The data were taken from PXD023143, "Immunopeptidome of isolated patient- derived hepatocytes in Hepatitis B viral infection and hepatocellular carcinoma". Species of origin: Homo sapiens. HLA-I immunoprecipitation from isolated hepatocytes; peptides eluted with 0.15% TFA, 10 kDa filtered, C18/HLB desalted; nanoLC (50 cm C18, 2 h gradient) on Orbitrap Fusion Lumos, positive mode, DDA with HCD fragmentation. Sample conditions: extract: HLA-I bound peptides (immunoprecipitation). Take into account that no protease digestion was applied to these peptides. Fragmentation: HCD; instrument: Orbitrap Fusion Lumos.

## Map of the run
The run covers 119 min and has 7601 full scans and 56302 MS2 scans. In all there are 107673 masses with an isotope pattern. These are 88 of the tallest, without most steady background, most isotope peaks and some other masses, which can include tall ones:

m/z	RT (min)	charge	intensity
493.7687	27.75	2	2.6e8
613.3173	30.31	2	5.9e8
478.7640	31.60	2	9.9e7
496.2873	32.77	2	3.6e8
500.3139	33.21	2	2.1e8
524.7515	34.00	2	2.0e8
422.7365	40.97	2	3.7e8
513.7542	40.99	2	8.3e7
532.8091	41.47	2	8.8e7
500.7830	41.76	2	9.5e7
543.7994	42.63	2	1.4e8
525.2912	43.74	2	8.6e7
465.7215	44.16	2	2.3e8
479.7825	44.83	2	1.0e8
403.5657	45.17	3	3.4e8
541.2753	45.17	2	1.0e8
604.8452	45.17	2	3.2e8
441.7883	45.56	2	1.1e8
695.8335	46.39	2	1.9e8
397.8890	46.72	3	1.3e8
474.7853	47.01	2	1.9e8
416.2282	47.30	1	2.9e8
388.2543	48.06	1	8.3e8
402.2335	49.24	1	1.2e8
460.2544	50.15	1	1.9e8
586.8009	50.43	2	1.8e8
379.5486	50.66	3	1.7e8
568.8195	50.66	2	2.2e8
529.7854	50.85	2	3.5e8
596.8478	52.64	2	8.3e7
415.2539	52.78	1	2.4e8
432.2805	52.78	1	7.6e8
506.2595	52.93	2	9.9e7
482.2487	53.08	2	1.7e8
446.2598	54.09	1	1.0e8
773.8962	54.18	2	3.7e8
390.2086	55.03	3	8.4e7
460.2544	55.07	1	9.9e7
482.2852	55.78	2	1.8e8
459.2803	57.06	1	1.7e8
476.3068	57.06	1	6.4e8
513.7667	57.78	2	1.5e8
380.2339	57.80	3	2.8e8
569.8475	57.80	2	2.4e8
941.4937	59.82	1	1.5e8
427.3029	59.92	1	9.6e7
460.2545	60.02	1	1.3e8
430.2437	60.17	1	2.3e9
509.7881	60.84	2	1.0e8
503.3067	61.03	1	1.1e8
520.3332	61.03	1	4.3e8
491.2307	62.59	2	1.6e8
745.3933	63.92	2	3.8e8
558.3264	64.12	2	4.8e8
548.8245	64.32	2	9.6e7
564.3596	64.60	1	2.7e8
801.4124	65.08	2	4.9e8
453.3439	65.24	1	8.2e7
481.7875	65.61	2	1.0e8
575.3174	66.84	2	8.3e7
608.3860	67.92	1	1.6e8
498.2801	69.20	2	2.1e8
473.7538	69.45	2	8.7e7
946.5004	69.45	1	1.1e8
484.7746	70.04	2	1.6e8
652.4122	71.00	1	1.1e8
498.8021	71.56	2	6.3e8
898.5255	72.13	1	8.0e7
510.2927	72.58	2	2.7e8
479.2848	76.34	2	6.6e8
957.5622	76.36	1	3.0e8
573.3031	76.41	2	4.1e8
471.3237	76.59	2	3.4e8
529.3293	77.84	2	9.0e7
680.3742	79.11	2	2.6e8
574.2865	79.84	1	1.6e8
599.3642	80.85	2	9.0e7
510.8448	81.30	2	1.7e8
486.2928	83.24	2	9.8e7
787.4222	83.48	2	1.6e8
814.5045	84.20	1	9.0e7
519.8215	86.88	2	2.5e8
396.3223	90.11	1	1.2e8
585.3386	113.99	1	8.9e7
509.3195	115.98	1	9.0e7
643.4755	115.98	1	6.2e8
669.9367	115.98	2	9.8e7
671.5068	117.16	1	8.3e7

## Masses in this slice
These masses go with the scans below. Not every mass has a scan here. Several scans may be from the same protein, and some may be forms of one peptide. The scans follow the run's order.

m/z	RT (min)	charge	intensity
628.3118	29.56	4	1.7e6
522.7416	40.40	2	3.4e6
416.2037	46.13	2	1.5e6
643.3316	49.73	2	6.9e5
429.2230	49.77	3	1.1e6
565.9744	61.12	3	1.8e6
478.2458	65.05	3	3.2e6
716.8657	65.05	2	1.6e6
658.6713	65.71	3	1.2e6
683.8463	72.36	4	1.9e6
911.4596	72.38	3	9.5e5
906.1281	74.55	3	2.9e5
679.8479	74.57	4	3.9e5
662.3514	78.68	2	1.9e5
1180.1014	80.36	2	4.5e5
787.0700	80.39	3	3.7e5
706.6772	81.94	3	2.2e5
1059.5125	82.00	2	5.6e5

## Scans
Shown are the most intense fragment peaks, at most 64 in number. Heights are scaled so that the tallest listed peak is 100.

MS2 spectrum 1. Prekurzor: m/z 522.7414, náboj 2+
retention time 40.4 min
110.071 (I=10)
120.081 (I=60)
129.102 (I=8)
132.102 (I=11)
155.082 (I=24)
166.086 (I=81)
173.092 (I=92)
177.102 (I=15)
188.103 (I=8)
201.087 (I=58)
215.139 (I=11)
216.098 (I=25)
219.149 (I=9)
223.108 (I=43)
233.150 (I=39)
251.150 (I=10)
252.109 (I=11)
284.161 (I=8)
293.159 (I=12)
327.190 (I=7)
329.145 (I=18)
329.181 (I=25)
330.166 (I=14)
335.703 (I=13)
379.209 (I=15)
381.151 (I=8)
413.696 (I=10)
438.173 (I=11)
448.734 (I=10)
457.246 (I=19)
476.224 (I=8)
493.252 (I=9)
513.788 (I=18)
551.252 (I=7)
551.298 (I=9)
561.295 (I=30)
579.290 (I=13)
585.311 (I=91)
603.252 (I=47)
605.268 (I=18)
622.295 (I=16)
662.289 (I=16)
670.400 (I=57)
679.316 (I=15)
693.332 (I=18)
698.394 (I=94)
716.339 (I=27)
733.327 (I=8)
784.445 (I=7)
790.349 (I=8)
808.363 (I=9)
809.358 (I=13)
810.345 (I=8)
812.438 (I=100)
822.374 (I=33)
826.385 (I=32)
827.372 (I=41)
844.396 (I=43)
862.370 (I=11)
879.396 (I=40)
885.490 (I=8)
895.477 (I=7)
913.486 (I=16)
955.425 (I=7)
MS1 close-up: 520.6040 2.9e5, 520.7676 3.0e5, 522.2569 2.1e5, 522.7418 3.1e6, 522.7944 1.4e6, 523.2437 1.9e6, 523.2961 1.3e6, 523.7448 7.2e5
Best hit: AEQLHNEGF
Posterior probability: 0.99
Identified fragments:
110.071 (I=10) "immonium H"
120.081 (I=60) "immonium F"
129.102 (I=8) "unknown"
132.102 (I=11) "unknown"
155.082 (I=24) "unknown"
166.086 (I=81) "y1"
173.092 (I=92) "a2"
177.102 (I=15) "unknown"
188.103 (I=8) "unknown"
201.087 (I=58) "b2"
215.139 (I=11) "unknown"
216.098 (I=25) "unknown"
219.149 (I=9) "unknown"
223.108 (I=43) "y2"
233.150 (I=39) "unknown"
251.150 (I=10) "internal LH"
252.109 (I=11) "internal HN"
284.161 (I=8) "unknown"
293.159 (I=12) "unknown"
327.190 (I=7) "unknown"
329.145 (I=18) "b3"
329.181 (I=25) "unknown"
330.166 (I=14) "unknown"
335.703 (I=13) "unknown"
379.209 (I=15) "internal QLH"
381.151 (I=8) "internal HNE"
413.696 (I=10) "y7-H2O^2"
438.173 (I=11) "internal HNEG"
448.734 (I=10) "unknown"
457.246 (I=19) "unknown"
476.224 (I=8) "unknown"
493.252 (I=9) "internal QLHN"
513.788 (I=18) "unknown"
551.252 (I=7) "unknown"
551.298 (I=9) "a5"
561.295 (I=30) "unknown"
579.290 (I=13) "b5"
585.311 (I=91) "unknown"
603.252 (I=47) "y5"
605.268 (I=18) "unknown"
622.295 (I=16) "unknown"
662.289 (I=16) "unknown"
670.400 (I=57) "unknown"
679.316 (I=15) "unknown"
693.332 (I=18) "b6"
698.394 (I=94) "unknown"
716.339 (I=27) "y6"
733.327 (I=8) "unknown"
784.445 (I=7) "unknown"
790.349 (I=8) "unknown"
808.363 (I=9) "unknown"
809.358 (I=13) "unknown"
810.345 (I=8) "unknown"
812.438 (I=100) "unknown"
822.374 (I=33) "b7"
826.385 (I=32) "y7-H2O"
827.372 (I=41) "y7-NH3"
844.396 (I=43) "y7"
862.370 (I=11) "b8-NH3"
879.396 (I=40) "b8"
885.490 (I=8) "unknown"
895.477 (I=7) "unknown"
913.486 (I=16) "unknown"
955.425 (I=7) "y8-H2O"

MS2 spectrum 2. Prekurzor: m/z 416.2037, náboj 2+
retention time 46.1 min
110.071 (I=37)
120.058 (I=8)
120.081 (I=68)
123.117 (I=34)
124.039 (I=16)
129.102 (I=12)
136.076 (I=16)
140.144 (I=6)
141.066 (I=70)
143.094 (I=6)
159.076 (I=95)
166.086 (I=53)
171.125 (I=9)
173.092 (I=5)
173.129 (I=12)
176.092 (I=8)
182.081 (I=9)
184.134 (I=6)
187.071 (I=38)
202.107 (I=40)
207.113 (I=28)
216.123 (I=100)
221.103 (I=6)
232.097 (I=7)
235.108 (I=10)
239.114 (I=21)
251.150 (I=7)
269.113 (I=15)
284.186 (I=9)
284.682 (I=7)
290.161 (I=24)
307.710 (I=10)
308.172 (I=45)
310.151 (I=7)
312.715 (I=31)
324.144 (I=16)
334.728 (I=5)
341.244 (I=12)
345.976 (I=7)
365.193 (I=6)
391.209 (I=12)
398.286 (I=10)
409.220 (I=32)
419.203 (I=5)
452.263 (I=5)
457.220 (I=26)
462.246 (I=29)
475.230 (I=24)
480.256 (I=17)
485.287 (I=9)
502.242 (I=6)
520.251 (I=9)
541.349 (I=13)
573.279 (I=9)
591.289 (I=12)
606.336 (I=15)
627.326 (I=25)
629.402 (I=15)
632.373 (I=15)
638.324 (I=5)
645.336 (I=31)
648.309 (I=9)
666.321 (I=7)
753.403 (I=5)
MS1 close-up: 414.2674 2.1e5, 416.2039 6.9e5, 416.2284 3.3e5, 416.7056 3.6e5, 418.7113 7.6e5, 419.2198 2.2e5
Best hit: GEGIHTAF
Posterior probability: 0.80
Identified fragments:
110.071 (I=37) "immonium H"
120.058 (I=8) "unknown"
120.081 (I=68) "immonium F"
123.117 (I=34) "unknown"
124.039 (I=16) "unknown"
129.102 (I=12) "unknown"
136.076 (I=16) "unknown"
140.144 (I=6) "unknown"
141.066 (I=70) "unknown"
143.094 (I=6) "unknown"
159.076 (I=95) "a2"
166.086 (I=53) "y1"
171.125 (I=9) "unknown"
173.092 (I=5) "unknown"
173.129 (I=12) "unknown"
176.092 (I=8) "unknown"
182.081 (I=9) "unknown"
184.134 (I=6) "unknown"
187.071 (I=38) "b2"
202.107 (I=40) "unknown"
207.113 (I=28) "unknown"
216.123 (I=100) "unknown"
221.103 (I=6) "unknown"
232.097 (I=7) "unknown"
235.108 (I=10) "unknown"
239.114 (I=21) "unknown"
251.150 (I=7) "unknown"
269.113 (I=15) "unknown"
284.186 (I=9) "unknown"
284.682 (I=7) "unknown"
290.161 (I=24) "unknown"
307.710 (I=10) "unknown"
308.172 (I=45) "internal GIH"
310.151 (I=7) "internal HTA"
312.715 (I=31) "unknown"
324.144 (I=16) "unknown"
334.728 (I=5) "unknown"
341.244 (I=12) "unknown"
345.976 (I=7) "unknown"
365.193 (I=6) "unknown"
391.209 (I=12) "unknown"
398.286 (I=10) "unknown"
409.220 (I=32) "internal GIHT"
419.203 (I=5) "unknown"
452.263 (I=5) "unknown"
457.220 (I=26) "y4-H2O"
462.246 (I=29) "unknown"
475.230 (I=24) "y4"
480.256 (I=17) "unknown"
485.287 (I=9) "unknown"
502.242 (I=6) "unknown"
520.251 (I=9) "unknown"
541.349 (I=13) "unknown"
573.279 (I=9) "unknown"
591.289 (I=12) "unknown"
606.336 (I=15) "unknown"
627.326 (I=25) "y6-H2O"
629.402 (I=15) "unknown"
632.373 (I=15) "unknown"
638.324 (I=5) "a7"
645.336 (I=31) "y6"
648.309 (I=9) "b7-H2O"
666.321 (I=7) "b7"
753.403 (I=5) "unknown"

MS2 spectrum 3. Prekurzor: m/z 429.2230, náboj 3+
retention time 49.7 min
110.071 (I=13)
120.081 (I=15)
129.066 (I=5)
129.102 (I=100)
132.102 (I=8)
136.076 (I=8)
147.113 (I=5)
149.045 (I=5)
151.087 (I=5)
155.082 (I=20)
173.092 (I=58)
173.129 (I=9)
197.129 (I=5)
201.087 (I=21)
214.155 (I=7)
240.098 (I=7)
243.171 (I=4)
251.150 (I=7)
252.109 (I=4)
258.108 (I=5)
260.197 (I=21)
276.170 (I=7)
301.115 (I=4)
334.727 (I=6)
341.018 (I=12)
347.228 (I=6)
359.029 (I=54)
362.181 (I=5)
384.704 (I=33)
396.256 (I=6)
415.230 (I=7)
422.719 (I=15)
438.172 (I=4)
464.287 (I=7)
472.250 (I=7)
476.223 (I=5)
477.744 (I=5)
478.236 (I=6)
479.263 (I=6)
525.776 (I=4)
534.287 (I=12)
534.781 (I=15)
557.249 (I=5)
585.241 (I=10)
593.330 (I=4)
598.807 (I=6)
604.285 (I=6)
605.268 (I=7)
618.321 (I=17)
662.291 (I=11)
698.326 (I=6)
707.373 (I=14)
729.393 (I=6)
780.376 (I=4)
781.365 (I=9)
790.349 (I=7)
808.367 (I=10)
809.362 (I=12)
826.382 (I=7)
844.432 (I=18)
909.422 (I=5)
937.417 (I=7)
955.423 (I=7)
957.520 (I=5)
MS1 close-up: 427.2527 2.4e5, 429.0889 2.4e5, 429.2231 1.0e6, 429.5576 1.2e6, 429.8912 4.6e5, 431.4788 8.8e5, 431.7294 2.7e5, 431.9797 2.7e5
Against scan 1, this peptide measures about 241.18 Da heavier. Recurring here: that scan's b2. Shifted by that mass: that scan's y2 to 464.287 (y4 here), y5 to 844.432 (y7 here), y6 to 957.520 (y8 here).
Best hit: AEQLHNEGFKL
Posterior probability: 0.99
Identified fragments:
110.071 (I=13) "immonium H"
120.081 (I=15) "immonium F"
129.066 (I=5) "unknown"
129.102 (I=100) "unknown"
132.102 (I=8) "y1"
136.076 (I=8) "unknown"
147.113 (I=5) "unknown"
149.045 (I=5) "unknown"
151.087 (I=5) "unknown"
155.082 (I=20) "unknown"
173.092 (I=58) "a2"
173.129 (I=9) "unknown"
197.129 (I=5) "unknown"
201.087 (I=21) "b2"
214.155 (I=7) "unknown"
240.098 (I=7) "unknown"
243.171 (I=4) "y2-NH3"
251.150 (I=7) "unknown"
252.109 (I=4) "unknown"
258.108 (I=5) "unknown"
260.197 (I=21) "y2"
276.170 (I=7) "unknown"
301.115 (I=4) "internal NEG"
334.727 (I=6) "unknown"
341.018 (I=12) "unknown"
347.228 (I=6) "unknown"
359.029 (I=54) "unknown"
362.181 (I=5) "unknown"
384.704 (I=33) "unknown"
396.256 (I=6) "unknown"
415.230 (I=7) "unknown"
422.719 (I=15) "y7^2"
438.172 (I=4) "internal HNEG"
464.287 (I=7) "y4"
472.250 (I=7) "unknown"
476.223 (I=5) "unknown"
477.744 (I=5) "unknown"
478.236 (I=6) "unknown"
479.263 (I=6) "y8^2"
525.776 (I=4) "unknown"
534.287 (I=12) "y9-H2O^2"
534.781 (I=15) "y9-NH3^2"
557.249 (I=5) "unknown"
585.241 (I=10) "unknown"
593.330 (I=4) "y5"
598.807 (I=6) "y10-H2O^2"
604.285 (I=6) "unknown"
605.268 (I=7) "unknown"
618.321 (I=17) "unknown"
662.291 (I=11) "unknown"
698.326 (I=6) "unknown"
707.373 (I=14) "y6"
729.393 (I=6) "unknown"
780.376 (I=4) "unknown"
781.365 (I=9) "unknown"
790.349 (I=7) "unknown"
808.367 (I=10) "unknown"
809.362 (I=12) "unknown"
826.382 (I=7) "unknown"
844.432 (I=18) "y7"
909.422 (I=5) "unknown"
937.417 (I=7) "unknown"
955.423 (I=7) "unknown"
957.520 (I=5) "y8"

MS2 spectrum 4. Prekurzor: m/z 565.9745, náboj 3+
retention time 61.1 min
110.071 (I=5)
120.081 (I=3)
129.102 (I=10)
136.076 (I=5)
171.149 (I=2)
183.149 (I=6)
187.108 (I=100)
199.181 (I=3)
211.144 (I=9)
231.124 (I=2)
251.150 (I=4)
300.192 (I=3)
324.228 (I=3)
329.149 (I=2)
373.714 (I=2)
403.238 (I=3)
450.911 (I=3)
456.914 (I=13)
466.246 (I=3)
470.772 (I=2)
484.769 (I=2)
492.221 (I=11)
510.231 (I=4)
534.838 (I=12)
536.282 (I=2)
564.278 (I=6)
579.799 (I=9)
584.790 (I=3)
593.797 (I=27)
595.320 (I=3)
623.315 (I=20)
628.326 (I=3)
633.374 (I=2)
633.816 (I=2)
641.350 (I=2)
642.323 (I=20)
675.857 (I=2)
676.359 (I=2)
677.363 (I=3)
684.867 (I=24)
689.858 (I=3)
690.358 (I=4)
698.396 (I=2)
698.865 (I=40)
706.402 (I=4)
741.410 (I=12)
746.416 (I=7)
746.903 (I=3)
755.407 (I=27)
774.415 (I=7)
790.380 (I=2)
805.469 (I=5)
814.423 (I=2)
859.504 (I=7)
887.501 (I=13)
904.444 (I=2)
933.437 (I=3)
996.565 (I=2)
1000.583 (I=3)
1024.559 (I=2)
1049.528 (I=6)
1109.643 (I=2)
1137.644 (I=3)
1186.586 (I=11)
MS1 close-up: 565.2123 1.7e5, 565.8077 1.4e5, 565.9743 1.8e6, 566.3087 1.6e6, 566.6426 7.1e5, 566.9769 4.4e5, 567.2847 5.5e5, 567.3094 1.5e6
Best hit: DEKHLPTLDHPIIPA
Posterior probability: 0.99
Identified fragments:
110.071 (I=5) "immonium H"
120.081 (I=3) "unknown"
129.102 (I=10) "unknown"
136.076 (I=5) "unknown"
171.149 (I=2) "unknown"
183.149 (I=6) "internal LP-CO"
187.108 (I=100) "y2"
199.181 (I=3) "unknown"
211.144 (I=9) "internal LP"
231.124 (I=2) "unknown"
251.150 (I=4) "internal HL"
300.192 (I=3) "y3"
324.228 (I=3) "internal PII"
329.149 (I=2) "unknown"
373.714 (I=2) "unknown"
403.238 (I=3) "unknown"
450.911 (I=3) "unknown"
456.914 (I=13) "unknown"
466.246 (I=3) "unknown"
470.772 (I=2) "unknown"
484.769 (I=2) "unknown"
492.221 (I=11) "b4-H2O"
510.231 (I=4) "b4"
534.838 (I=12) "unknown"
536.282 (I=2) "unknown"
564.278 (I=6) "internal PTLDH"
579.799 (I=9) "unknown"
584.790 (I=3) "b10-H2O^2"
593.797 (I=27) "b10^2"
595.320 (I=3) "a5"
623.315 (I=20) "b5"
628.326 (I=3) "unknown"
633.374 (I=2) "unknown"
633.816 (I=2) "unknown"
641.350 (I=2) "unknown"
642.323 (I=20) "b11^2"
675.857 (I=2) "unknown"
676.359 (I=2) "unknown"
677.363 (I=3) "unknown"
684.867 (I=24) "unknown"
689.858 (I=3) "b12-H2O^2"
690.358 (I=4) "b12-NH3^2"
698.396 (I=2) "unknown"
698.865 (I=40) "b12^2"
706.402 (I=4) "unknown"
741.410 (I=12) "unknown"
746.416 (I=7) "unknown"
746.903 (I=3) "unknown"
755.407 (I=27) "b13^2"
774.415 (I=7) "unknown"
790.380 (I=2) "unknown"
805.469 (I=5) "unknown"
814.423 (I=2) "unknown"
859.504 (I=7) "unknown"
887.501 (I=13) "unknown"
904.444 (I=2) "unknown"
933.437 (I=3) "unknown"
996.565 (I=2) "unknown"
1000.583 (I=3) "unknown"
1024.559 (I=2) "unknown"
1049.528 (I=6) "b9"
1109.643 (I=2) "unknown"
1137.644 (I=3) "unknown"
1186.586 (I=11) "b10"

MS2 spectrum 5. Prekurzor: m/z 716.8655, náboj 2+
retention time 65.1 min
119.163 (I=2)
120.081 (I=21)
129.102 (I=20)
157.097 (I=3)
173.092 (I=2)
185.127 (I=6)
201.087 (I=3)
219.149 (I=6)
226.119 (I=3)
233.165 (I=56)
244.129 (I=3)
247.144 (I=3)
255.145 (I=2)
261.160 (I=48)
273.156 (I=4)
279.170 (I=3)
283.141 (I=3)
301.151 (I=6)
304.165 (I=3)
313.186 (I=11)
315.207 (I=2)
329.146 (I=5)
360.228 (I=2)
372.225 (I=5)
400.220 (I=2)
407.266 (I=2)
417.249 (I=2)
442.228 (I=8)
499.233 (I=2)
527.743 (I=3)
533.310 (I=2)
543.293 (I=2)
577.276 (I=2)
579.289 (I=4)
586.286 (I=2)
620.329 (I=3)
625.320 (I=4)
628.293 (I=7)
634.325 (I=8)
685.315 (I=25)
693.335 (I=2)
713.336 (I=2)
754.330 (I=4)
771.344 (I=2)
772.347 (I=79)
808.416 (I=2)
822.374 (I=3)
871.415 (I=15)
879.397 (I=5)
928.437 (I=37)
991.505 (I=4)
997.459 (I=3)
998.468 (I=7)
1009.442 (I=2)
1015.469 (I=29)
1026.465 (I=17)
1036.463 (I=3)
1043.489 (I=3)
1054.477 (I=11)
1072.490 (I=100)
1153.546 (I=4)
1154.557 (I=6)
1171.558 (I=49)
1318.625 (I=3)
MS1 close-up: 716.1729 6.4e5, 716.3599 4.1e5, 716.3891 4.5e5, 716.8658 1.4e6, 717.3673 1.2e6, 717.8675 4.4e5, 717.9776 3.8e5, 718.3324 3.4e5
Relative to scan 3, this peptide measures about 147.07 Da heavier. Recurring here: scan 3's b2. Moved by the same mass: that scan's y1 to 279.170 (y2 here), y2 to 407.266 (y3 here), y7 to 991.505 (y8 here).
Best hit: AEQLHNEGFKLF
Posterior probability: 0.99
Identified fragments:
119.163 (I=2) "unknown"
120.081 (I=21) "immonium F"
129.102 (I=20) "unknown"
157.097 (I=3) "unknown"
173.092 (I=2) "a2"
185.127 (I=6) "unknown"
201.087 (I=3) "b2"
219.149 (I=6) "unknown"
226.119 (I=3) "unknown"
233.165 (I=56) "unknown"
244.129 (I=3) "unknown"
247.144 (I=3) "unknown"
255.145 (I=2) "unknown"
261.160 (I=48) "y2-H2O"
273.156 (I=4) "unknown"
279.170 (I=3) "y2"
283.141 (I=3) "unknown"
301.151 (I=6) "a3"
304.165 (I=3) "unknown"
313.186 (I=11) "unknown"
315.207 (I=2) "unknown"
329.146 (I=5) "b3"
360.228 (I=2) "unknown"
372.225 (I=5) "unknown"
400.220 (I=2) "unknown"
407.266 (I=2) "y3"
417.249 (I=2) "unknown"
442.228 (I=8) "b4"
499.233 (I=2) "unknown"
527.743 (I=3) "unknown"
533.310 (I=2) "unknown"
543.293 (I=2) "unknown"
577.276 (I=2) "unknown"
579.289 (I=4) "b5"
586.286 (I=2) "unknown"
620.329 (I=3) "unknown"
625.320 (I=4) "b11-H2O^2"
628.293 (I=7) "unknown"
634.325 (I=8) "b11^2"
685.315 (I=25) "unknown"
693.335 (I=2) "b6"
713.336 (I=2) "unknown"
754.330 (I=4) "unknown"
771.344 (I=2) "unknown"
772.347 (I=79) "unknown"
808.416 (I=2) "unknown"
822.374 (I=3) "b7"
871.415 (I=15) "unknown"
879.397 (I=5) "b8"
928.437 (I=37) "unknown"
991.505 (I=4) "y8"
997.459 (I=3) "unknown"
998.468 (I=7) "a9"
1009.442 (I=2) "b9-NH3"
1015.469 (I=29) "unknown"
1026.465 (I=17) "b9"
1036.463 (I=3) "unknown"
1043.489 (I=3) "unknown"
1054.477 (I=11) "unknown"
1072.490 (I=100) "unknown"
1153.546 (I=4) "unknown"
1154.557 (I=6) "b10"
1171.558 (I=49) "unknown"
1318.625 (I=3) "unknown"

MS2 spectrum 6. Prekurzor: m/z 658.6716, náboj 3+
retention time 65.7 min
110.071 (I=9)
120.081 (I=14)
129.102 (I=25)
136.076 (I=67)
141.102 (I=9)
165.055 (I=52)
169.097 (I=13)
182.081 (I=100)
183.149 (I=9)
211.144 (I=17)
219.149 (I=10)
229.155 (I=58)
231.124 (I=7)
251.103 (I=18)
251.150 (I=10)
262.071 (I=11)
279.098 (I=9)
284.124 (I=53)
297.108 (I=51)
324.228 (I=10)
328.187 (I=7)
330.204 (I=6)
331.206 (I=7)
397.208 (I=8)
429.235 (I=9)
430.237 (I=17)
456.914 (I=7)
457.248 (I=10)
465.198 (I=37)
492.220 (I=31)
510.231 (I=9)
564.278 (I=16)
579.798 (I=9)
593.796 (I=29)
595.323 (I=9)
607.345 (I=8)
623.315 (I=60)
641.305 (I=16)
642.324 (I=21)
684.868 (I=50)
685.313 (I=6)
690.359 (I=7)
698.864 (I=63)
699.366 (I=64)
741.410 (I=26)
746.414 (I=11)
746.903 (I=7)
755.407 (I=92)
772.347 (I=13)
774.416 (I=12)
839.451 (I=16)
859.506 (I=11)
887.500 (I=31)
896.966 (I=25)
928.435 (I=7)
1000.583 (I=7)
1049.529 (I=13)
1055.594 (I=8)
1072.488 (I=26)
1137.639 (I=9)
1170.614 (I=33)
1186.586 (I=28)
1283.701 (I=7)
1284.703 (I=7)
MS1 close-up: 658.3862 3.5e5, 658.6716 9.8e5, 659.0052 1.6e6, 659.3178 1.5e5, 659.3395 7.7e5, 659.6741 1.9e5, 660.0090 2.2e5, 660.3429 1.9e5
Compared with scan 4, the neutral mass is about 278.09 Da heavier. Shared peaks include scan 4's b4, b5, b9, b10, b10^2, b11^2, b12^2 and b13^2. Moved by the same mass: that scan's y2 to 465.198 (y4 here).
Best hit: DEKHLPTLDHPIIPADY
Posterior probability: 0.99
Identified fragments:
110.071 (I=9) "immonium H"
120.081 (I=14) "unknown"
129.102 (I=25) "unknown"
136.076 (I=67) "immonium Y"
141.102 (I=9) "internal PA-CO"
165.055 (I=52) "unknown"
169.097 (I=13) "internal PA"
182.081 (I=100) "y1"
183.149 (I=9) "internal LP-CO"
211.144 (I=17) "internal LP"
219.149 (I=10) "unknown"
229.155 (I=58) "unknown"
231.124 (I=7) "unknown"
251.103 (I=18) "unknown"
251.150 (I=10) "internal HL"
262.071 (I=11) "unknown"
279.098 (I=9) "y2-H2O"
284.124 (I=53) "internal PAD"
297.108 (I=51) "y2"
324.228 (I=10) "internal PII"
328.187 (I=7) "unknown"
330.204 (I=6) "unknown"
331.206 (I=7) "unknown"
397.208 (I=8) "internal IPAD"
429.235 (I=9) "unknown"
430.237 (I=17) "unknown"
456.914 (I=7) "unknown"
457.248 (I=10) "unknown"
465.198 (I=37) "y4"
492.220 (I=31) "b4-H2O"
510.231 (I=9) "b4"
564.278 (I=16) "internal PTLDH"
579.798 (I=9) "unknown"
593.796 (I=29) "b10^2"
595.323 (I=9) "a5"
607.345 (I=8) "internal PIIPAD"
623.315 (I=60) "b5"
641.305 (I=16) "unknown"
642.324 (I=21) "b11^2"
684.868 (I=50) "unknown"
685.313 (I=6) "unknown"
690.359 (I=7) "unknown"
698.864 (I=63) "b12^2"
699.366 (I=64) "b12^2 M+1"
741.410 (I=26) "unknown"
746.414 (I=11) "unknown"
746.903 (I=7) "unknown"
755.407 (I=92) "b13^2"
772.347 (I=13) "unknown"
774.416 (I=12) "unknown"
839.451 (I=16) "b15^2"
859.506 (I=11) "unknown"
887.500 (I=31) "unknown"
896.966 (I=25) "b16^2"
928.435 (I=7) "unknown"
1000.583 (I=7) "unknown"
1049.529 (I=13) "b9"
1055.594 (I=8) "unknown"
1072.488 (I=26) "unknown"
1137.639 (I=9) "unknown"
1170.614 (I=33) "unknown"
1186.586 (I=28) "b10"
1283.701 (I=7) "unknown"
1284.703 (I=7) "unknown"

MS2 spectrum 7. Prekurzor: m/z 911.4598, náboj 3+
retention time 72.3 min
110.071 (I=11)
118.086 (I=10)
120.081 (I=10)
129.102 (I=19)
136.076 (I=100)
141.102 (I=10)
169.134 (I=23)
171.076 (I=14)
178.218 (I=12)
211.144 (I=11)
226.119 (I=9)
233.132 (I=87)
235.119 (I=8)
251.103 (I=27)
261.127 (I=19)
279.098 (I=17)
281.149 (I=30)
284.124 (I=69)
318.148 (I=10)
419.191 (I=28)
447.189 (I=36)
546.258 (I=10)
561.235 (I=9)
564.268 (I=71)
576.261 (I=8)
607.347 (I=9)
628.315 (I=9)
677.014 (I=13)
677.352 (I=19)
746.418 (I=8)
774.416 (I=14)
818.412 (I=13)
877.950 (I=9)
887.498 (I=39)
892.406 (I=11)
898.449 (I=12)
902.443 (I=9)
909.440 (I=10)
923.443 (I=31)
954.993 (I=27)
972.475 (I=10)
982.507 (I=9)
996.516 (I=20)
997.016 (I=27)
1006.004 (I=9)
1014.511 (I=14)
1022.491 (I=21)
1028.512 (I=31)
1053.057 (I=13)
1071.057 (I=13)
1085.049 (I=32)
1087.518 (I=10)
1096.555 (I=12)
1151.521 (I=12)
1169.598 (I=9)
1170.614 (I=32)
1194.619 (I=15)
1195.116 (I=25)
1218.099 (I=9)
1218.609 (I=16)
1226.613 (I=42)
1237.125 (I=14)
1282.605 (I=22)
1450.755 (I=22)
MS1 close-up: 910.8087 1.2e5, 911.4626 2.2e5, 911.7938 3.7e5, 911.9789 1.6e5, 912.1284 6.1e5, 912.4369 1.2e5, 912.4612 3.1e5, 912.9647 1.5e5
Best hit: M(ox)IGENVDEKHLPTLDHPIIPADYV
Posterior probability: 0.90
Identified fragments:
110.071 (I=11) "immonium H"
118.086 (I=10) "y1"
120.081 (I=10) "unknown"
129.102 (I=19) "unknown"
136.076 (I=100) "immonium Y"
141.102 (I=10) "unknown"
169.134 (I=23) "unknown"
171.076 (I=14) "unknown"
178.218 (I=12) "unknown"
211.144 (I=11) "internal LP"
226.119 (I=9) "unknown"
233.132 (I=87) "a2"
235.119 (I=8) "internal HP"
251.103 (I=27) "internal DY-CO"
261.127 (I=19) "b2"
279.098 (I=17) "internal DY"
281.149 (I=30) "y2"
284.124 (I=69) "internal PAD"
318.148 (I=10) "b3"
419.191 (I=28) "unknown"
447.189 (I=36) "b4"
546.258 (I=10) "y5-H2O"
561.235 (I=9) "b5"
564.268 (I=71) "y5"
576.261 (I=8) "b10-H2O^2"
607.347 (I=9) "internal PIIPAD"
628.315 (I=9) "unknown"
677.014 (I=13) "unknown"
677.352 (I=19) "y6"
746.418 (I=8) "unknown"
774.416 (I=14) "unknown"
818.412 (I=13) "unknown"
877.950 (I=9) "unknown"
887.498 (I=39) "unknown"
892.406 (I=11) "unknown"
898.449 (I=12) "unknown"
902.443 (I=9) "unknown"
909.440 (I=10) "unknown"
923.443 (I=31) "b16^2"
954.993 (I=27) "unknown"
972.475 (I=10) "unknown"
982.507 (I=9) "unknown"
996.516 (I=20) "unknown"
997.016 (I=27) "unknown"
1006.004 (I=9) "unknown"
1014.511 (I=14) "unknown"
1022.491 (I=21) "unknown"
1028.512 (I=31) "b18^2"
1053.057 (I=13) "unknown"
1071.057 (I=13) "unknown"
1085.049 (I=32) "b19^2"
1087.518 (I=10) "unknown"
1096.555 (I=12) "unknown"
1151.521 (I=12) "b10-H2O"
1169.598 (I=9) "unknown"
1170.614 (I=32) "unknown"
1194.619 (I=15) "unknown"
1195.116 (I=25) "unknown"
1218.099 (I=9) "b22-NH3^2"
1218.609 (I=16) "b11-CH4SO"
1226.613 (I=42) "b22^2"
1237.125 (I=14) "unknown"
1282.605 (I=22) "b11"
1450.755 (I=22) "y13"

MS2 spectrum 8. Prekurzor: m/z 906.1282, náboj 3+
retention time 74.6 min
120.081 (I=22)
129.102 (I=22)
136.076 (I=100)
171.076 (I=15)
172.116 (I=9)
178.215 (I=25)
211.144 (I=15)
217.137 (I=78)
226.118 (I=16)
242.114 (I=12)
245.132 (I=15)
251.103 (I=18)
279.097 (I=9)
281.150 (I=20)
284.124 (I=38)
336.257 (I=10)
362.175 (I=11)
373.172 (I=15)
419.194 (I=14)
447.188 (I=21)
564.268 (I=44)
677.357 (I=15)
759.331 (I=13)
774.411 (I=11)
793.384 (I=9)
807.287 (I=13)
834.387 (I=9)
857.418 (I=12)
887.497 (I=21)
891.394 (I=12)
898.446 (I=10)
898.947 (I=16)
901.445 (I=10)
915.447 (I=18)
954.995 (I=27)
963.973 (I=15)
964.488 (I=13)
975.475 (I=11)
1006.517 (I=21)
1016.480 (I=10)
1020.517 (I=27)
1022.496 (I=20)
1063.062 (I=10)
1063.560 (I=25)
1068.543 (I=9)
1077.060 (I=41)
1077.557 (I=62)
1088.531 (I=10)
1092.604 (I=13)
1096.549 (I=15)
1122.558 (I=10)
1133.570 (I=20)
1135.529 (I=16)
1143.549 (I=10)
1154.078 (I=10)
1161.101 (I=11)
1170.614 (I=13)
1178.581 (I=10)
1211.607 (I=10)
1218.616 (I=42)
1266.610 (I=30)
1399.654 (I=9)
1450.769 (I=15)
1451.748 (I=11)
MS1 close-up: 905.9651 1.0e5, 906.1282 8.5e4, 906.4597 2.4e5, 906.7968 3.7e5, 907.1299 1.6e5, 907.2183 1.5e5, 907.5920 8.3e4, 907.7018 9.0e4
Compared with scan 7, the neutral mass is about 15.99 Da lighter. Shared peaks include scan 7's y2, y5, y6 and y13. Shifted by that mass, divided by the ion's charge: that scan's b2 to 245.132, b11 to 1266.610, b16^2 to 915.447, b18^2 to 1020.517, b19^2 to 1077.060.
Best hit: MIGENVDEKHLPTLDHPIIPADYV
Posterior probability: 0.90
Identified fragments:
120.081 (I=22) "unknown"
129.102 (I=22) "unknown"
136.076 (I=100) "immonium Y"
171.076 (I=15) "unknown"
172.116 (I=9) "unknown"
178.215 (I=25) "unknown"
211.144 (I=15) "internal LP"
217.137 (I=78) "a2"
226.118 (I=16) "unknown"
242.114 (I=12) "unknown"
245.132 (I=15) "b2"
251.103 (I=18) "internal DY-CO"
279.097 (I=9) "internal DY"
281.150 (I=20) "y2"
284.124 (I=38) "internal PAD"
336.257 (I=10) "unknown"
362.175 (I=11) "unknown"
373.172 (I=15) "internal DEK"
419.194 (I=14) "unknown"
447.188 (I=21) "internal PADY"
564.268 (I=44) "y5"
677.357 (I=15) "y6"
759.331 (I=13) "b7"
774.411 (I=11) "unknown"
793.384 (I=9) "unknown"
807.287 (I=13) "unknown"
834.387 (I=9) "unknown"
857.418 (I=12) "unknown"
887.497 (I=21) "unknown"
891.394 (I=12) "unknown"
898.446 (I=10) "unknown"
898.947 (I=16) "unknown"
901.445 (I=10) "unknown"
915.447 (I=18) "b16^2"
954.995 (I=27) "unknown"
963.973 (I=15) "b17^2"
964.488 (I=13) "unknown"
975.475 (I=11) "unknown"
1006.517 (I=21) "unknown"
1016.480 (I=10) "b9"
1020.517 (I=27) "b18^2"
1022.496 (I=20) "unknown"
1063.062 (I=10) "unknown"
1063.560 (I=25) "unknown"
1068.543 (I=9) "b19-NH3^2"
1077.060 (I=41) "b19^2"
1077.557 (I=62) "y19-H2O^2"
1088.531 (I=10) "unknown"
1092.604 (I=13) "unknown"
1096.549 (I=15) "unknown"
1122.558 (I=10) "unknown"
1133.570 (I=20) "unknown"
1135.529 (I=16) "b10-H2O"
1143.549 (I=10) "unknown"
1154.078 (I=10) "unknown"
1161.101 (I=11) "b21^2"
1170.614 (I=13) "unknown"
1178.581 (I=10) "unknown"
1211.607 (I=10) "unknown"
1218.616 (I=42) "b22^2"
1266.610 (I=30) "b11"
1399.654 (I=9) "unknown"
1450.769 (I=15) "y13"
1451.748 (I=11) "unknown"

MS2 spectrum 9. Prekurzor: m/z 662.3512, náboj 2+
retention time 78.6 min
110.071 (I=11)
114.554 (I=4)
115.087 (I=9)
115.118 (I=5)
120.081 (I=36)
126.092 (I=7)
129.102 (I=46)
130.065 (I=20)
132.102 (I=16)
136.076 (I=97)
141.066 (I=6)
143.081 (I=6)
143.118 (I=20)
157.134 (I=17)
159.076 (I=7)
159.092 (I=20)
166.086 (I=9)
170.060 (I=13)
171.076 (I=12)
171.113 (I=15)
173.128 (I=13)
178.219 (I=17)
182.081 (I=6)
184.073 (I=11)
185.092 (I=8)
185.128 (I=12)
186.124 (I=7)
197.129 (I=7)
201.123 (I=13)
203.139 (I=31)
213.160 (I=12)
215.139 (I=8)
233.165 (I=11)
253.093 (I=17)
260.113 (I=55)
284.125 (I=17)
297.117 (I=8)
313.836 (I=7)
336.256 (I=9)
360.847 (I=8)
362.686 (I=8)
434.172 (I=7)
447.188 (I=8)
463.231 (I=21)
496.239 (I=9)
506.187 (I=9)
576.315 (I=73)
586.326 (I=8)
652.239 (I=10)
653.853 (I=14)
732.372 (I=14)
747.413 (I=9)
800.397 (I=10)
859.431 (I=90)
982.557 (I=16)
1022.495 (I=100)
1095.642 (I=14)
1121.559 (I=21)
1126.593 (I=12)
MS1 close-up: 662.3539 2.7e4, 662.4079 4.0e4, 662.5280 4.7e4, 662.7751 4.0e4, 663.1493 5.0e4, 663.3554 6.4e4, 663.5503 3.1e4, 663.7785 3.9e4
Best hit: DHPIIPADYVAI
Posterior probability: 0.99
Identified fragments:
110.071 (I=11) "immonium H"
114.554 (I=4) "unknown"
115.087 (I=9) "unknown"
115.118 (I=5) "unknown"
120.081 (I=36) "unknown"
126.092 (I=7) "unknown"
129.102 (I=46) "unknown"
130.065 (I=20) "unknown"
132.102 (I=16) "y1"
136.076 (I=97) "immonium Y"
141.066 (I=6) "unknown"
143.081 (I=6) "unknown"
143.118 (I=20) "internal VA-CO"
157.134 (I=17) "unknown"
159.076 (I=7) "unknown"
159.092 (I=20) "unknown"
166.086 (I=9) "unknown"
170.060 (I=13) "unknown"
171.076 (I=12) "unknown"
171.113 (I=15) "internal VA"
173.128 (I=13) "unknown"
178.219 (I=17) "unknown"
182.081 (I=6) "unknown"
184.073 (I=11) "unknown"
185.092 (I=8) "unknown"
185.128 (I=12) "y2-H2O"
186.124 (I=7) "unknown"
197.129 (I=7) "unknown"
201.123 (I=13) "unknown"
203.139 (I=31) "y2"
213.160 (I=12) "unknown"
215.139 (I=8) "unknown"
233.165 (I=11) "unknown"
253.093 (I=17) "b2"
260.113 (I=55) "unknown"
284.125 (I=17) "internal PAD"
297.117 (I=8) "unknown"
313.836 (I=7) "unknown"
336.256 (I=9) "unknown"
360.847 (I=8) "unknown"
362.686 (I=8) "unknown"
434.172 (I=7) "unknown"
447.188 (I=8) "internal PADY"
463.231 (I=21) "b4"
496.239 (I=9) "unknown"
506.187 (I=9) "unknown"
576.315 (I=73) "b5"
586.326 (I=8) "unknown"
652.239 (I=10) "unknown"
653.853 (I=14) "unknown"
732.372 (I=14) "unknown"
747.413 (I=9) "unknown"
800.397 (I=10) "unknown"
859.431 (I=90) "b8"
982.557 (I=16) "unknown"
1022.495 (I=100) "b9"
1095.642 (I=14) "unknown"
1121.559 (I=21) "b10"
1126.593 (I=12) "unknown"

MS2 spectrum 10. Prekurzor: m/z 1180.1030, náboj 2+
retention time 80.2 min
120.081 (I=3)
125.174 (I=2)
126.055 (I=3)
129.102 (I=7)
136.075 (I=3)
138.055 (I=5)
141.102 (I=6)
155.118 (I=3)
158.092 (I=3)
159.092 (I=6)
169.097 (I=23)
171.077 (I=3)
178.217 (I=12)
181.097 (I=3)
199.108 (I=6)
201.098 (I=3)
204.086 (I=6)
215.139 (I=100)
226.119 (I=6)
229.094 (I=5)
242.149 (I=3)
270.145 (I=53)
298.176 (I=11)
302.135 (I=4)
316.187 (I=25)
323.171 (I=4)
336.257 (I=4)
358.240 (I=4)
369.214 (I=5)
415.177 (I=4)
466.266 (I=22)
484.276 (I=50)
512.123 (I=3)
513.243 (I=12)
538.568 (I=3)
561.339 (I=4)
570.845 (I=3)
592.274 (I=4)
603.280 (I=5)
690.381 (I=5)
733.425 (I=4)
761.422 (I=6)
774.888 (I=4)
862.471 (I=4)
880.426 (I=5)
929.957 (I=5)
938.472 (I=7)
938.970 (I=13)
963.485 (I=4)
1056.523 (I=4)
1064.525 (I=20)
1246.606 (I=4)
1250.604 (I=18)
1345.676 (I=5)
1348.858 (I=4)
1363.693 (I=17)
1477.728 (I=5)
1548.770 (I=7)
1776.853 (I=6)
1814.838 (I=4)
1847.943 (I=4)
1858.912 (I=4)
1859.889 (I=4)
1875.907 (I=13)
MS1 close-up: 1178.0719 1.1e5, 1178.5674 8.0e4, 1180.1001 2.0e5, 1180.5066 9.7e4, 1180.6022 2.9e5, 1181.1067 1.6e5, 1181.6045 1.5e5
Best hit: KLFATEATSDWLNANNVPATPV
Posterior probability: 0.99
Identified fragments:
120.081 (I=3) "immonium F"
125.174 (I=2) "unknown"
126.055 (I=3) "unknown"
129.102 (I=7) "unknown"
136.075 (I=3) "unknown"
138.055 (I=5) "unknown"
141.102 (I=6) "internal PA-CO"
155.118 (I=3) "unknown"
158.092 (I=3) "unknown"
159.092 (I=6) "immonium W"
169.097 (I=23) "internal PA"
171.077 (I=3) "unknown"
178.217 (I=12) "unknown"
181.097 (I=3) "internal TP-H2O"
199.108 (I=6) "internal TP"
201.098 (I=3) "internal NN-CO"
204.086 (I=6) "unknown"
215.139 (I=100) "y2"
226.119 (I=6) "unknown"
229.094 (I=5) "internal NN"
242.149 (I=3) "unknown"
270.145 (I=53) "internal PAT"
298.176 (I=11) "y3-H2O"
302.135 (I=4) "internal ATE"
316.187 (I=25) "y3"
323.171 (I=4) "unknown"
336.257 (I=4) "unknown"
358.240 (I=4) "unknown"
369.214 (I=5) "y4-H2O"
415.177 (I=4) "unknown"
466.266 (I=22) "y5-H2O"
484.276 (I=50) "y5"
512.123 (I=3) "unknown"
513.243 (I=12) "unknown"
538.568 (I=3) "unknown"
561.339 (I=4) "b5"
570.845 (I=3) "unknown"
592.274 (I=4) "unknown"
603.280 (I=5) "unknown"
690.381 (I=5) "b6"
733.425 (I=4) "a7"
761.422 (I=6) "b7"
774.888 (I=4) "b14^2"
862.471 (I=4) "b8"
880.426 (I=5) "b16-NH3^2"
929.957 (I=5) "b17-NH3^2"
938.472 (I=7) "b17^2"
938.970 (I=13) "b17^2 M+1"
963.485 (I=4) "unknown"
1056.523 (I=4) "unknown"
1064.525 (I=20) "b10"
1246.606 (I=4) "unknown"
1250.604 (I=18) "b11"
1345.676 (I=5) "b12-H2O"
1348.858 (I=4) "unknown"
1363.693 (I=17) "b12"
1477.728 (I=5) "b13"
1548.770 (I=7) "b14"
1776.853 (I=6) "b16"
1814.838 (I=4) "unknown"
1847.943 (I=4) "unknown"
1858.912 (I=4) "b17-NH3"
1859.889 (I=4) "unknown"
1875.907 (I=13) "b17"

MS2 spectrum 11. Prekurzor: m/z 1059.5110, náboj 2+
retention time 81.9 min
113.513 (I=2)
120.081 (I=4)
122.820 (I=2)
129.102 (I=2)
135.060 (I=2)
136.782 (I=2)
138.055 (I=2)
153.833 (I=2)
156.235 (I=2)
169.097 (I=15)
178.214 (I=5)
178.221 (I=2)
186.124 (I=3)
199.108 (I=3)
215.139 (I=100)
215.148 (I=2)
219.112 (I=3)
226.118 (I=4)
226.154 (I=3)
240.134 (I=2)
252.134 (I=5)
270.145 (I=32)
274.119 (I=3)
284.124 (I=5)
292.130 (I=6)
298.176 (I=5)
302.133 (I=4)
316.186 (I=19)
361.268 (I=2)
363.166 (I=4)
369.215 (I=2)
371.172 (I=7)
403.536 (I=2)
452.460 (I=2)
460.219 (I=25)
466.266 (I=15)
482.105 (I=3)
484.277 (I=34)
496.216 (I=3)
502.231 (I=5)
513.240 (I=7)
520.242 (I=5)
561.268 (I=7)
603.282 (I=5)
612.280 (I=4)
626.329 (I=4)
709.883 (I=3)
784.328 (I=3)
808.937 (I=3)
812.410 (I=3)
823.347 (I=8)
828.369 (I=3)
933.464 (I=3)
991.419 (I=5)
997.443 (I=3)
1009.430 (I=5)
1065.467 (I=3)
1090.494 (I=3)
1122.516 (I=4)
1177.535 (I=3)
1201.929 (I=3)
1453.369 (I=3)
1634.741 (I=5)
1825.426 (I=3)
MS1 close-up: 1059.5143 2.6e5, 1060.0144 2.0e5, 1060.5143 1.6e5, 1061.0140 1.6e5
Relative to scan 10, this peptide measures about 241.18 Da lighter. Recurring here: that scan's y2, y3 and y5. Shifted by that mass: that scan's b7 to 520.242 (b5 here), b10 to 823.347 (b8 here), b11 to 1009.430 (b9 here), b12 to 1122.516 (b10 here), b17 to 1634.741 (b15 here).
Best hit: FATEATSDWLNANNVPATPV
Posterior probability: 0.90
Identified fragments:
113.513 (I=2) "unknown"
120.081 (I=4) "immonium F"
122.820 (I=2) "unknown"
129.102 (I=2) "unknown"
135.060 (I=2) "unknown"
136.782 (I=2) "unknown"
138.055 (I=2) "unknown"
153.833 (I=2) "unknown"
156.235 (I=2) "unknown"
169.097 (I=15) "internal PA"
178.214 (I=5) "unknown"
178.221 (I=2) "unknown"
186.124 (I=3) "unknown"
199.108 (I=3) "internal TP"
215.139 (I=100) "y2"
215.148 (I=2) "unknown"
219.112 (I=3) "b2"
226.118 (I=4) "unknown"
226.154 (I=3) "unknown"
240.134 (I=2) "unknown"
252.134 (I=5) "internal PAT-H2O"
270.145 (I=32) "internal PAT"
274.119 (I=3) "unknown"
284.124 (I=5) "internal ATE-H2O"
292.130 (I=6) "unknown"
298.176 (I=5) "y3-H2O"
302.133 (I=4) "internal ATE"
316.186 (I=19) "y3"
361.268 (I=2) "unknown"
363.166 (I=4) "unknown"
369.215 (I=2) "y4-H2O"
371.172 (I=7) "unknown"
403.536 (I=2) "unknown"
452.460 (I=2) "unknown"
460.219 (I=25) "unknown"
466.266 (I=15) "y5-H2O"
482.105 (I=3) "unknown"
484.277 (I=34) "y5"
496.216 (I=3) "unknown"
502.231 (I=5) "b5-H2O"
513.240 (I=7) "unknown"
520.242 (I=5) "b5"
561.268 (I=7) "unknown"
603.282 (I=5) "b6-H2O"
612.280 (I=4) "unknown"
626.329 (I=4) "unknown"
709.883 (I=3) "unknown"
784.328 (I=3) "unknown"
808.937 (I=3) "unknown"
812.410 (I=3) "unknown"
823.347 (I=8) "b8"
828.369 (I=3) "unknown"
933.464 (I=3) "unknown"
991.419 (I=5) "b9-H2O"
997.443 (I=3) "unknown"
1009.430 (I=5) "b9"
1065.467 (I=3) "unknown"
1090.494 (I=3) "unknown"
1122.516 (I=4) "b10"
1177.535 (I=3) "unknown"
1201.929 (I=3) "unknown"
1453.369 (I=3) "unknown"
1634.741 (I=5) "b15"
1825.426 (I=3) "unknown"

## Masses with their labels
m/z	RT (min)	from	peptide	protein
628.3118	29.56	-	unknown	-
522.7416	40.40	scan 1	AEQLHNEGF	CPS1
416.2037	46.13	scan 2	GEGIHTAF (uncertain)	CPS1, if the peptide is right
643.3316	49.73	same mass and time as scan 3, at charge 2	AEQLHNEGFKL	CPS1
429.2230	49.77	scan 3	AEQLHNEGFKL	CPS1
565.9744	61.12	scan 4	DEKHLPTLDHPIIPA	CPS1
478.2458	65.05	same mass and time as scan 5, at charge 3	AEQLHNEGFKLF	CPS1
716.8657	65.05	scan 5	AEQLHNEGFKLF	CPS1
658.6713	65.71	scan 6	DEKHLPTLDHPIIPADY	CPS1
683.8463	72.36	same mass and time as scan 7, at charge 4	M(ox)IGENVDEKHLPTLDHPIIPADYV	CPS1
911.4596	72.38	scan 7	M(ox)IGENVDEKHLPTLDHPIIPADYV	CPS1
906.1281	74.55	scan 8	MIGENVDEKHLPTLDHPIIPADYV	CPS1
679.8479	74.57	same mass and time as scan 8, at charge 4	MIGENVDEKHLPTLDHPIIPADYV	CPS1
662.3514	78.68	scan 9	DHPIIPADYVAI	CPS1
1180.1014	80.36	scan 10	KLFATEATSDWLNANNVPATPV	CPS1
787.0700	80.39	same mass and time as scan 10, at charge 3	KLFATEATSDWLNANNVPATPV	CPS1
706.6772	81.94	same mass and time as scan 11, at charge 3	FATEATSDWLNANNVPATPV	CPS1
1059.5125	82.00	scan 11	FATEATSDWLNANNVPATPV	CPS1

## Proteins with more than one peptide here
- Scans 1, 3, 4, 5, 6, 7, 8, 9, 10 and 11: 9 peptides of Carbamoyl-phosphate synthase [ammonia], mitochondrial (CPS1, P31327). These scans cover residues 1283-1308 and 1378-1408 of its 1500 residues. Scan 2 may belong here too.